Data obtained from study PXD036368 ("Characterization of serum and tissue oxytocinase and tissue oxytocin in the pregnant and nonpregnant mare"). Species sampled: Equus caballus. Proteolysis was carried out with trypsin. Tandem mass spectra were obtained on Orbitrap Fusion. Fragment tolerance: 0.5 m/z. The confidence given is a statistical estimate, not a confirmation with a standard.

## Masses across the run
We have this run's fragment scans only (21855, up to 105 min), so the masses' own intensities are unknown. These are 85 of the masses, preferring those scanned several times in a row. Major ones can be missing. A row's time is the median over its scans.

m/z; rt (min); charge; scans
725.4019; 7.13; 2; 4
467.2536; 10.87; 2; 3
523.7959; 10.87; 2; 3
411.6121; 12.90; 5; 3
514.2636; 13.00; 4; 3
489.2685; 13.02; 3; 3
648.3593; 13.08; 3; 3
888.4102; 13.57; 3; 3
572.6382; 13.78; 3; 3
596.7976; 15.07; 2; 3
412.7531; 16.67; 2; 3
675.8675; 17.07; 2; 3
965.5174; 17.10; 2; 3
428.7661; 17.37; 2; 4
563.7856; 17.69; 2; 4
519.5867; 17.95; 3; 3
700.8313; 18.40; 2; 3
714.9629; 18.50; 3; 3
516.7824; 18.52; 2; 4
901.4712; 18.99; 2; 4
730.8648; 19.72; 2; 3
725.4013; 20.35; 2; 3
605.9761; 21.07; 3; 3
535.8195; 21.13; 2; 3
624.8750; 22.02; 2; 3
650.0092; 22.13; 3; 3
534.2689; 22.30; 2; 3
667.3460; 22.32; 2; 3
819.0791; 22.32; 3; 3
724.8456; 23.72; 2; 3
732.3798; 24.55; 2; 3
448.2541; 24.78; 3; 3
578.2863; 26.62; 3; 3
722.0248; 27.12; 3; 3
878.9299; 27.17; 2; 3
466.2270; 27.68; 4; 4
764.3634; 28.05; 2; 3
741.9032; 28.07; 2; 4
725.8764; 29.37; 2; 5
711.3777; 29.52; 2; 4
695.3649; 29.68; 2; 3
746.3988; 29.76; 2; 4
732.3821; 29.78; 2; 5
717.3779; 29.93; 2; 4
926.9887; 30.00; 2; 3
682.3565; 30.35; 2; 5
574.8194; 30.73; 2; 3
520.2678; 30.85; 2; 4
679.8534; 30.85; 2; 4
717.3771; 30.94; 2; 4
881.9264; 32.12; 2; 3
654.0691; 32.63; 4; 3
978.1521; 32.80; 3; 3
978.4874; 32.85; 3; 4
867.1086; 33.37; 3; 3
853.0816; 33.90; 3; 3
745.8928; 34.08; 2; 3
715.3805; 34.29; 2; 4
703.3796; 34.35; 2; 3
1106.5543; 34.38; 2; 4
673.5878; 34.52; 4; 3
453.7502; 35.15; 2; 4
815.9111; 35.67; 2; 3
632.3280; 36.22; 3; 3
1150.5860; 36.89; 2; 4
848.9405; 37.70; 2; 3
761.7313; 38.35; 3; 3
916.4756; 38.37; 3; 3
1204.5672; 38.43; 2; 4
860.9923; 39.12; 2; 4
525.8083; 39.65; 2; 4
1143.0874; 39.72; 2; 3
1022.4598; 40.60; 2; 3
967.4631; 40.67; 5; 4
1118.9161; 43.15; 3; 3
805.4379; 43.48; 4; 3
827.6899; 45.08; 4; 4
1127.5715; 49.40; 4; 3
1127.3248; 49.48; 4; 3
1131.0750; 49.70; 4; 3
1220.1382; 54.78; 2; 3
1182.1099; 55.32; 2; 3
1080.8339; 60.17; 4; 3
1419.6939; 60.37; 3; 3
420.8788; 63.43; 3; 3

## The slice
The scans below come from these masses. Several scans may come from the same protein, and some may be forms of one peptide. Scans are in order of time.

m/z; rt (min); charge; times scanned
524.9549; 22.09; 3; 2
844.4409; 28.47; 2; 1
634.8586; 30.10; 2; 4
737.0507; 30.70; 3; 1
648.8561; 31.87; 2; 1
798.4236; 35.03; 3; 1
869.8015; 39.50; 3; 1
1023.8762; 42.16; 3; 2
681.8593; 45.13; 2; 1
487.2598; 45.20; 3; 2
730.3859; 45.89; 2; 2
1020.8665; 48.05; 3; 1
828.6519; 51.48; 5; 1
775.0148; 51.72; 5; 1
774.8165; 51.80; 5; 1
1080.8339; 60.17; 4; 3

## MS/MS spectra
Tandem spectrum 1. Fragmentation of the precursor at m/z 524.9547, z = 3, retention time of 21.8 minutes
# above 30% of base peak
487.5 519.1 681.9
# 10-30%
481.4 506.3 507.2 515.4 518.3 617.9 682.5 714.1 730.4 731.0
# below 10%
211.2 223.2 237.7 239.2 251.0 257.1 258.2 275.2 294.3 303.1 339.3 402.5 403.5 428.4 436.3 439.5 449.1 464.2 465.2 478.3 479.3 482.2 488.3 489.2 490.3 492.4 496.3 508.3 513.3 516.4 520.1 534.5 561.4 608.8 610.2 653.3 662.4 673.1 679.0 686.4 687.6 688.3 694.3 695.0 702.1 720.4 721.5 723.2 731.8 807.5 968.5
Possible sequences:
#1 LPGALSNLSDLHAHK - high, 99%
Peak annotations:
- b2, 211.2
- b4, 339.3
- y14-18^3, 481.4
- y14^3, 487.5
- precursor-18^3, 519.1
- y10^2, 561.4
- y11^2, 617.9
- y13-18^2, 673.1
- y13^2, 681.9
- b14^2, 714.1
- y6, 720.4
- y14^2, 730.4
- y7, 807.5
- b10, 968.5

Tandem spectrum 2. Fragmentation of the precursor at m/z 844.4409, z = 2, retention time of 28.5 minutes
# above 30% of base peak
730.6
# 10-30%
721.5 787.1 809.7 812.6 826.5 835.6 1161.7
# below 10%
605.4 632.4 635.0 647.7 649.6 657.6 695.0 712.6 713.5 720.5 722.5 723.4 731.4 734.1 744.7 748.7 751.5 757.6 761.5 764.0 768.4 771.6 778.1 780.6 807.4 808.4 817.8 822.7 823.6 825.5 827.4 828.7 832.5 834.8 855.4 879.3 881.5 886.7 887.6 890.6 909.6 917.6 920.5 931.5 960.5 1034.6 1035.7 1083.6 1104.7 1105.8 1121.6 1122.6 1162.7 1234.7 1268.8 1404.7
Against scan 1, the neutral mass is about 115.02 Da heavier. Recurring here: scan 1's y6, y7 and y14^2. Moved by the same mass: scan 1's b10 to 1083.6 (b11 here).
Possible sequences:
#1 DLPGALSNLSDLHAHK - high, 99%
Peak annotations:
- y5, 605.4
- y6, 720.5
- y14-18^2, 721.5
- y14^2, 730.6
- b8-17, 751.5
- b8, 768.4
- y15^2, 787.1
- y7, 807.4
- y7 iso1, 808.4
- precursor-18^2, 835.6
- b9, 881.5
- y8, 920.5
- y9, 1034.6
- b11, 1083.6
- y10, 1121.6
- y10 iso1, 1122.6
- y11, 1234.7
- b14, 1404.7

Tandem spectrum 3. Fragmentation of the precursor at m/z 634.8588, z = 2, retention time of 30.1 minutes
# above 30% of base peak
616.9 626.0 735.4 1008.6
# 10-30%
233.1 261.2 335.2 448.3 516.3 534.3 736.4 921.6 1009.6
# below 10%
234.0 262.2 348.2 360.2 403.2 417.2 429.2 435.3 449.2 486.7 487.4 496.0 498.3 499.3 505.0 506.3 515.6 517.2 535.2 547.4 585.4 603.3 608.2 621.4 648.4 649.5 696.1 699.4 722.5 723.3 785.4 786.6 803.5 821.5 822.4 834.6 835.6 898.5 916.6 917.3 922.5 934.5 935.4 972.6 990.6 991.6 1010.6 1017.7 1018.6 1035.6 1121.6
Possible sequences:
#1 FLSSVSTVLTSK - high, 99%
Peak annotations:
- a2, 233.1
- b2, 261.2
- y3, 335.2
- b3, 348.2
- b4-18, 417.2
- b4, 435.3
- y4, 448.3
- y4 iso1, 449.2
- y10^2, 505.0
- a5, 506.3
- b5-18, 516.3
- b5-18 iso1, 517.2
- b5, 534.3
- b5 iso1, 535.2
- y5, 547.4
- b6-18, 603.3
- b6, 621.4
- precursor-18^2, 626.0
- y6, 648.4
- y6 iso1, 649.5
- b7, 722.5
- y7, 735.4
- y7 iso1, 736.4
- b8-18, 803.5
- b8, 821.5
- b8 iso1, 822.4
- y8, 834.6
- y8 iso1, 835.6
- b9-18, 916.6
- y9, 921.6
- y9 iso1, 922.5
- b9, 934.5
- b9 iso1, 935.4
- y10-18, 990.6
- y10, 1008.6
- y10 iso1, 1009.6
- b10-18, 1017.7
- b10-18 iso1, 1018.6
- b10, 1035.6

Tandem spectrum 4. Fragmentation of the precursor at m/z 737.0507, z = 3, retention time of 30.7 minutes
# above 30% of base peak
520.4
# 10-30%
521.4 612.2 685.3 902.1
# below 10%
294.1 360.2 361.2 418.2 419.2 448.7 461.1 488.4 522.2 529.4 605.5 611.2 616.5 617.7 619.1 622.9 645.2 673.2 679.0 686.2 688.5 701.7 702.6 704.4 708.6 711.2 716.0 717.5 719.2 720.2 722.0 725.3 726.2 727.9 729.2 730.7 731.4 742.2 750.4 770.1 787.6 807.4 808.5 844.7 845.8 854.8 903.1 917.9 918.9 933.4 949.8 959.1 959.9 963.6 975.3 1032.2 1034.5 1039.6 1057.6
Against scan 1, this peptide measures about 636.29 Da heavier. Recurring here: scan 1's y7. Moved by the same mass, divided by the ion's charge: scan 1's b4 to 975.3 (b10 here), b14^2 to 1032.2 (b20^2 here).
Possible sequences:
#1 VGHLDDLPGALSNLSDLHAHK - high, 99%
Peak annotations:
- y19^3, 685.3
- b7, 750.4
- y7, 807.4
- y7 iso1, 808.5
- y16^2, 844.7
- y17^2, 902.1
- b19^2, 963.6
- b10, 975.3
- b20^2, 1032.2

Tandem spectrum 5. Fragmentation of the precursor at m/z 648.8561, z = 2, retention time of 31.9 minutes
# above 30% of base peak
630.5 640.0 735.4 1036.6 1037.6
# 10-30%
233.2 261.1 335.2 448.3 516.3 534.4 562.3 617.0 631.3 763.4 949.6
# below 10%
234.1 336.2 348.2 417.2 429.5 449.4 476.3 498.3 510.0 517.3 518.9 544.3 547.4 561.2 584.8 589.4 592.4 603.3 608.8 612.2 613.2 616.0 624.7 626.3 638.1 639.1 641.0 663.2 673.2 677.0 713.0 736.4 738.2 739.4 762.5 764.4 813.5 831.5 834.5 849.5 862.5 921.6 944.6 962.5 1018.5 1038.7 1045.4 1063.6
Possible sequences:
#1 FLSSVST(+27.99)VLTSK - low, 45%
#2 FLSSVS(+27.99)TVLTSK - low, 40%
Peak annotations under the best match:
- a2, 233.2
- b2, 261.1
- y3, 335.2
- b3, 348.2
- b4-18, 417.2
- y4, 448.3
- y4 iso1, 449.4
- b5-18, 516.3
- b5-18 iso1, 517.3
- y10^2, 518.9
- b5, 534.4
- y5, 547.4
- b6-18, 603.3
- precursor-18^2, 640.0
- y7, 763.4
- y7 iso1, 764.4
- b8-18, 831.5
- b8, 849.5
- y8, 862.5
- b9-18, 944.6
- y9, 949.6
- b9, 962.5
- y10-18, 1018.5
- y10, 1036.6
- y10 iso1, 1037.6
- b10, 1063.6

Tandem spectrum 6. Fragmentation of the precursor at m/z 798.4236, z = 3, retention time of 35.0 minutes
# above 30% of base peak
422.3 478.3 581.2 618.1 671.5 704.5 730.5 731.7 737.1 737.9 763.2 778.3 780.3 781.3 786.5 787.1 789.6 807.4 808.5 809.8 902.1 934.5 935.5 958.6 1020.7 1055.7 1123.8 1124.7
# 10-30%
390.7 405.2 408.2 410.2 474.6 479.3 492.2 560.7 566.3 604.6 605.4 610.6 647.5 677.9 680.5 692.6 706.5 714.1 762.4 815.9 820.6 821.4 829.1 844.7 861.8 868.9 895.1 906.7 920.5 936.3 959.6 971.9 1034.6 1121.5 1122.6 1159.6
Against scan 4, this peptide measures about 184.12 Da heavier. Shared peaks include that scan's y7, y16^2 and y17^2. Shifted by that mass: scan 4's b7 to 934.5 (b9 here), b10 to 1159.6 (b12 here).
Possible sequences:
#1 LAVGHLDDLPGALSNLSDLHAHK - high, 99%
Peak annotations:
- b5, 478.3
- y4, 492.2
- y5, 605.4
- y11^2, 618.1
- b14^2 or b20^3, 680.5
- b7, 706.5
- y14^2, 730.5
- y15^2, 787.1
- y7, 807.4
- y16^2, 844.7
- b18^2, 895.1
- y17^2, 902.1
- y8, 920.5
- b9, 934.5
- b9 iso1, 935.5
- y18^2, 958.6
- y9, 1034.6
- y20^2 or b21^2, 1055.7
- y10, 1121.5
- b12, 1159.6

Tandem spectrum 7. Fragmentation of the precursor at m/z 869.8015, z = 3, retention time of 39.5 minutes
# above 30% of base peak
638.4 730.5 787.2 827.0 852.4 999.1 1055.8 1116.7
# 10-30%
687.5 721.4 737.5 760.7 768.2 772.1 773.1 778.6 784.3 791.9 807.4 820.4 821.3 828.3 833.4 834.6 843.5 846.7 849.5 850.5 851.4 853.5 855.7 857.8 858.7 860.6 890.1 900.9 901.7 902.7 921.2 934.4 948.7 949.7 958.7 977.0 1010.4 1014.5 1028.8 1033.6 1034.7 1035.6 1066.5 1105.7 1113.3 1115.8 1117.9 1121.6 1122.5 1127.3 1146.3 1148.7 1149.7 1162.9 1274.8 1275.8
Compared with scan 6, this peptide measures about 214.13 Da heavier. Shared peaks include scan 6's y7, y9, y10, y14^2, y15^2 and y18^2. Moved by the same mass: that scan's b9 to 1148.7 (b11 here).
Possible sequences:
#1 LTLAVGHLDDLPGALSNLSDLHAHK - medium, 80%
Peak annotations:
- b14^2, 687.5
- y14^2, 730.5
- y15^2, 787.2
- y7, 807.4
- y18^2, 958.7
- y9, 1034.7
- b10, 1035.6
- y20^2, 1055.8
- y10, 1121.6
- y10 iso1, 1122.5
- b22^2, 1127.3
- b11, 1148.7
- b23^2, 1162.9

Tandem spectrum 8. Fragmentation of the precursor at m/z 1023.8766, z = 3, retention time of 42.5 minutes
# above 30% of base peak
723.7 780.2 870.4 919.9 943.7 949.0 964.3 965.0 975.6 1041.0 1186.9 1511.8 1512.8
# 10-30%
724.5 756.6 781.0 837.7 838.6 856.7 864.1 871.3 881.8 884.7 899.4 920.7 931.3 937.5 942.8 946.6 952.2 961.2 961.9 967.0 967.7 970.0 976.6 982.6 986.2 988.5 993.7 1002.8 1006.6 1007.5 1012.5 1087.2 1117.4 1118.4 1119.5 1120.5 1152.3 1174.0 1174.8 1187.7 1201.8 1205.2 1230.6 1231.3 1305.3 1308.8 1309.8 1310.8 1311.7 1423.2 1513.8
Possible sequences:
#1 LLSHC(+57.02)LLSTLAVHLPNDFTPAVHASLDK - fairly high, 90%
Peak annotations:
- b13^2, 723.7
- y14^2, 756.6
- b14^2, 780.2
- b24^3, 870.4
- y16^2, 881.8
- y25^3, 919.9
- y9, 937.5
- b27^3, 975.6
- y21^2, 1117.4
- y22^2, 1174.0
- b12, 1308.8
- y14, 1511.8

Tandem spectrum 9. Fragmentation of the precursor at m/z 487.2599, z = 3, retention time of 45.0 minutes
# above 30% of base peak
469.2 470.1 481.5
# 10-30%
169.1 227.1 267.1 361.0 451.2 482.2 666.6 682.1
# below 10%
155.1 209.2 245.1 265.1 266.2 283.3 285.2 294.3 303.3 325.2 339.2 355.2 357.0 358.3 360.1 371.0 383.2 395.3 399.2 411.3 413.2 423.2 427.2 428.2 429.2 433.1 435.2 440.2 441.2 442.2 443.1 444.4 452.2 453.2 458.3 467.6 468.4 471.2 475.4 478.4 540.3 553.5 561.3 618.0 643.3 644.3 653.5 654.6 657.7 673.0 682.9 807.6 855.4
Relative to scan 1, the neutral mass is about 113.08 Da lighter. Recurring here: that scan's y7, y10^2, y11^2 and y13^2. Shifted by that mass: scan 1's b10 to 855.4 (b9 here).
Possible sequences:
#1 PGALSNLSDLHAHK - high, 98%
Peak annotations:
- b2, 155.1
- y2-17, 267.1
- b4, 339.2
- y3, 355.2
- y6^2, 361.0
- precursor-18^3, 481.5
- b6, 540.3
- y10^2, 561.3
- y11^2, 618.0
- y13^2, 682.1
- y7, 807.6
- b9, 855.4

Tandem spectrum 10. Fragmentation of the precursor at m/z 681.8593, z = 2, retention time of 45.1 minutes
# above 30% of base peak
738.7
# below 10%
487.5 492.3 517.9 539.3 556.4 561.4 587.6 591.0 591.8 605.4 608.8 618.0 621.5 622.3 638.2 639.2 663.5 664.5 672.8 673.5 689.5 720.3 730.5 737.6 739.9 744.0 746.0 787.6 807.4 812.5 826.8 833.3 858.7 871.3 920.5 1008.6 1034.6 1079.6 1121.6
Against scan 9, the neutral mass is about 97.05 Da lighter. Recurring here: scan 9's y7, y10^2 and y11^2.
Possible sequences:
#1 GALSNLSDLHAHK - high, 99%
Peak annotations:
- y10^2, 561.4
- y11^2, 618.0
- precursor-18^2, 672.8
- y7, 807.4

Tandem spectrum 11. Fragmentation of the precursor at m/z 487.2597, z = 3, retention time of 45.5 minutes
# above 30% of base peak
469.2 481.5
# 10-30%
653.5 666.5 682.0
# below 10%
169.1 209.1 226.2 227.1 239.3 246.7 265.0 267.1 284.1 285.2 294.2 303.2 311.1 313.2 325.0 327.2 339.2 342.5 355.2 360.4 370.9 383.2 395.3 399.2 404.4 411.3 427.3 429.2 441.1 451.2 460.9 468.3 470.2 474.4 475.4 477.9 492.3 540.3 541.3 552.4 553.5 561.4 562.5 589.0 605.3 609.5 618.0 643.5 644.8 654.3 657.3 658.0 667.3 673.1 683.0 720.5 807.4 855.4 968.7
Same precursor as scan 9. Shared peaks include that scan's b4, b6, b9, y3, y7, y10^2, y11^2 and y13^2.
Possible sequences:
#1 PGALSNLSDLHAHK - high, 99%
Peak annotations:
- b3, 226.2
- y2-17, 267.1
- y2, 284.1
- b7^2, 327.2
- b4, 339.2
- y3, 355.2
- y7^2, 404.4
- precursor-18^3, 481.5
- y4, 492.3
- b6, 540.3
- b6 iso1, 541.3
- y10^2, 561.4
- b12^2, 589.0
- y5, 605.3
- y11^2, 618.0
- y12^2, 653.5
- b13^2, 657.3
- y13^2, 682.0
- y6, 720.5
- y7, 807.4
- b9, 855.4

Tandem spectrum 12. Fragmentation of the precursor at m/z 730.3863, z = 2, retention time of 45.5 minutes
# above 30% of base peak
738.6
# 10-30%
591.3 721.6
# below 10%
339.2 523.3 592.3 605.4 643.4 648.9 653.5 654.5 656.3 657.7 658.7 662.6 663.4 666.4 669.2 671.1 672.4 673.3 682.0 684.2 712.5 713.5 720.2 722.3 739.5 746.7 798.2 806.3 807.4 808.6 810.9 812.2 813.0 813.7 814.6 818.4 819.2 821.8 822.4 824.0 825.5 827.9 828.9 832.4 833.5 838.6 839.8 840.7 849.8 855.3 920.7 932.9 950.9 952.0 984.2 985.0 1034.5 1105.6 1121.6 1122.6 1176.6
Same neutral mass as scan 11, in a different charge state and at about the same time. Recurring here: that scan's b9, y5 and y7.
Possible sequences:
#1 PGALSNLSDLHAHK - high, 99%
Peak annotations:
- y5, 605.4
- a8, 712.5
- precursor-18^2, 721.6
- y7, 807.4
- y7 iso1, 808.6
- b9, 855.3
- y9, 1034.5
- y10, 1121.6
- y10 iso1, 1122.6
- b12, 1176.6

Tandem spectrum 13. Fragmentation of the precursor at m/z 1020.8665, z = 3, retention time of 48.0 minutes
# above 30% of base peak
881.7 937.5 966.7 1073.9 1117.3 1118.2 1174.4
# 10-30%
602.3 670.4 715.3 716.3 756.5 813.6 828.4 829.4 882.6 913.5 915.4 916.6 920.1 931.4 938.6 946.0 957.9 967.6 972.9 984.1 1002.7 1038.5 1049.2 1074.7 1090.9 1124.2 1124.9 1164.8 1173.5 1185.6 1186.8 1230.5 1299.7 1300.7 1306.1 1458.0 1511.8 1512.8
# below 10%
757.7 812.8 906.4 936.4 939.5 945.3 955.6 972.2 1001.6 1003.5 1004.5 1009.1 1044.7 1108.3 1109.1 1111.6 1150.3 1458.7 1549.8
Relative to scan 8, the neutral mass is about 9.03 Da lighter. Recurring here: that scan's y9, y14, y14^2, y16^2, y21^2 and y22^2. Moved by the same mass: that scan's b12 to 1299.7.
Possible sequences:
#1 LLSHC(+47.98)LLSTLAVHLPNDFTPAVHASLDK - fairly high, 85%
Peak annotations:
- b5, 602.3
- y6, 670.4
- b6, 715.3
- b6 iso1, 716.3
- y14^2, 756.5
- y15^2, 812.8
- b7, 828.4
- b7 iso1, 829.4
- y16^2, 881.7
- b8, 915.4
- y9, 937.5
- y18^2, 966.7
- y10, 1038.5
- y20^2, 1073.9
- y21^2, 1117.3
- y22-18^2, 1164.8
- y22^2, 1173.5
- y11, 1185.6
- y11 iso1, 1186.8
- y23^2, 1230.5
- b12, 1299.7
- y12, 1300.7
- b27^2, 1458.0
- y14, 1511.8
- y14 iso1, 1512.8
- b14, 1549.8

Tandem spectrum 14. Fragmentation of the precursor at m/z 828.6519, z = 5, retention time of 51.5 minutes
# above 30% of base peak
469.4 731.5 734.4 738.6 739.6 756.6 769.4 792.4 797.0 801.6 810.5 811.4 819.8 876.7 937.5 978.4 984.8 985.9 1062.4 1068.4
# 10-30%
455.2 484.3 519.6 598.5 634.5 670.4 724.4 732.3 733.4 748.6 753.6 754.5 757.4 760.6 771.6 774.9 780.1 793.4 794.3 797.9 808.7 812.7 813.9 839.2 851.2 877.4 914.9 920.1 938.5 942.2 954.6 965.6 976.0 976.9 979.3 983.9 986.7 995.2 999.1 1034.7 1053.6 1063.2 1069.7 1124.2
Possible sequences:
#1 LRVDPVNFKLLSHC(+57.02)LLSTLAVHLPNDFTPAVHASLDK via the M+1 peak - fairly high, 90%
Peak annotations:
- y9^2, 469.4
- b4, 484.3
- y6, 670.4
- y14^2, 756.6
- b13^2, 760.6
- y7, 769.4
- b23^3, 876.7
- y9, 937.5
- y9 iso1, 938.5
- b9, 1069.7

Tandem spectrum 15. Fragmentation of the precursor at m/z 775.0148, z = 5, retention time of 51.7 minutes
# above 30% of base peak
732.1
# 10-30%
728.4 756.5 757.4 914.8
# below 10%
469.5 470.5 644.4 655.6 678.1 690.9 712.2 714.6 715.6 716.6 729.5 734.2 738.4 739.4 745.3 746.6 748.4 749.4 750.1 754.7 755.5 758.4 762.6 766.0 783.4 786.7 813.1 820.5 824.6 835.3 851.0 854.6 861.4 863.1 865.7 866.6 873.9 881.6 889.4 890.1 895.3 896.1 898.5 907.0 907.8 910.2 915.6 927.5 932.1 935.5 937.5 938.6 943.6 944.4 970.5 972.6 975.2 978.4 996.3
Possible sequences:
#1 VDPVNFKLLSHC(+57.02)LLSTLAVHLPNDFTPAVHASLDK via the M+2 peak - medium, 75%
Peak annotations:
- y9^2, 469.5
- y14^2, 756.5
- y9, 937.5
- y9 iso1, 938.6

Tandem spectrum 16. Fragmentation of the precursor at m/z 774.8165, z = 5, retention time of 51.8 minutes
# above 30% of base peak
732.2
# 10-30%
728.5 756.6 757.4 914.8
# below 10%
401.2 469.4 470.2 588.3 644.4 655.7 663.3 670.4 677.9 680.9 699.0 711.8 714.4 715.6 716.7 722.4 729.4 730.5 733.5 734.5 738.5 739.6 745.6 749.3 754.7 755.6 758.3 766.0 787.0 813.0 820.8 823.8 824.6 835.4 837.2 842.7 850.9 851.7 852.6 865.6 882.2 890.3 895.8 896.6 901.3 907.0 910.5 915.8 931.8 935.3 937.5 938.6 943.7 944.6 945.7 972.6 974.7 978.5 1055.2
Possible sequences:
#1 VDPVNFKLLSHC(+57.02)LLSTLAVHLPNDFTPAVHASLDK via the M+1 peak - medium, 75%
Peak annotations:
- y9^2, 469.4
- y6, 670.4
- b20^3, 749.3
- y14^2, 756.6
- y9, 937.5
- y9 iso1, 938.6

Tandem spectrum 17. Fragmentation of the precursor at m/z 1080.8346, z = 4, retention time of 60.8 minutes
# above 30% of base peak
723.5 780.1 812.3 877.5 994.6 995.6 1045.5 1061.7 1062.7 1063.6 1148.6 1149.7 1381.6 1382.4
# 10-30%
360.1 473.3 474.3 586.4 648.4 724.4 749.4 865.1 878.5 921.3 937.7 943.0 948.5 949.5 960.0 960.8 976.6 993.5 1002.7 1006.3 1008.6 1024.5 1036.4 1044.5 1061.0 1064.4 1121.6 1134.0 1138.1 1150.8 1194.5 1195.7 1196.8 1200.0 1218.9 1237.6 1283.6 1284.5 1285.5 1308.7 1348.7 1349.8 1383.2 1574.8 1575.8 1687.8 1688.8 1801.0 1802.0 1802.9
Possible sequences:
#1 LLSHC(+57.02)LLSTLAVHLPNDFTPAVHASLDKFLSSVSTVLTSK via the M+1 peak - fairly high, 90%
Peak annotations:
- y6, 648.4
- b13^2, 723.5
- b14^2, 780.1
- y26^3 or y9, 921.3
- b17^2, 943.0
- y18^2, 960.8
- y10, 1008.6
- y20^2, 1045.5
- y30^3, 1061.7
- y11, 1121.6
- b31^3, 1134.0
- b12, 1308.7
- y26^2, 1381.6

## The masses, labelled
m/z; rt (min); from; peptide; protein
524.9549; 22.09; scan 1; LPGALSNLSDLHAHK; HBA (or a close relative)
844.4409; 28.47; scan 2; DLPGALSNLSDLHAHK; HBA (or a close relative)
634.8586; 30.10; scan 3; FLSSVSTVLTSK; HBA (or a close relative)
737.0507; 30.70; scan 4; VGHLDDLPGALSNLSDLHAHK; HBA (or a close relative)
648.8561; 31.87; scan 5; FLSSVST(+27.99)VLTSK (site uncertain); HBA (or a close relative)
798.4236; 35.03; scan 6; LAVGHLDDLPGALSNLSDLHAHK; HBA (or a close relative)
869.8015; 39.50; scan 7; LTLAVGHLDDLPGALSNLSDLHAHK (uncertain); HBA (or a close relative), if the peptide is right
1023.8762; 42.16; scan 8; LLSHC(+57.02)LLSTLAVHLPNDFTPAVHASLDK; HBA (or a close relative)
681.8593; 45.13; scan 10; GALSNLSDLHAHK; HBA (or a close relative)
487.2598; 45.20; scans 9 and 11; PGALSNLSDLHAHK; HBA (or a close relative)
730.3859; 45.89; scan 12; PGALSNLSDLHAHK; HBA (or a close relative)
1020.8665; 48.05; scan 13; LLSHC(+47.98)LLSTLAVHLPNDFTPAVHASLDK; HBA (or a close relative)
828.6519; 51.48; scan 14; LRVDPVNFKLLSHC(+57.02)LLSTLAVHLPNDFTPAVHASLDK via the M+1 peak; HBA (or a close relative)
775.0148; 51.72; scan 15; VDPVNFKLLSHC(+57.02)LLSTLAVHLPNDFTPAVHASLDK via the M+2 peak (uncertain); HBA (or a close relative), if the peptide is right
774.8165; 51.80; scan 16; VDPVNFKLLSHC(+57.02)LLSTLAVHLPNDFTPAVHASLDK via the M+1 peak (uncertain); HBA (or a close relative), if the peptide is right
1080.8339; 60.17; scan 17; LLSHC(+57.02)LLSTLAVHLPNDFTPAVHASLDKFLSSVSTVLTSK via the M+1 peak; HBA (or a close relative)

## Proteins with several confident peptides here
- Scans 1, 2, 3, 4, 5, 6, 8, 9, 10, 11, 12, 13, 14 and 17: 10 peptides of Hemoglobin subunit alpha (HBA, P01958). These scans cover residues 69-140 of its 142 residues. Scans 7, 15 and 16 may belong here too.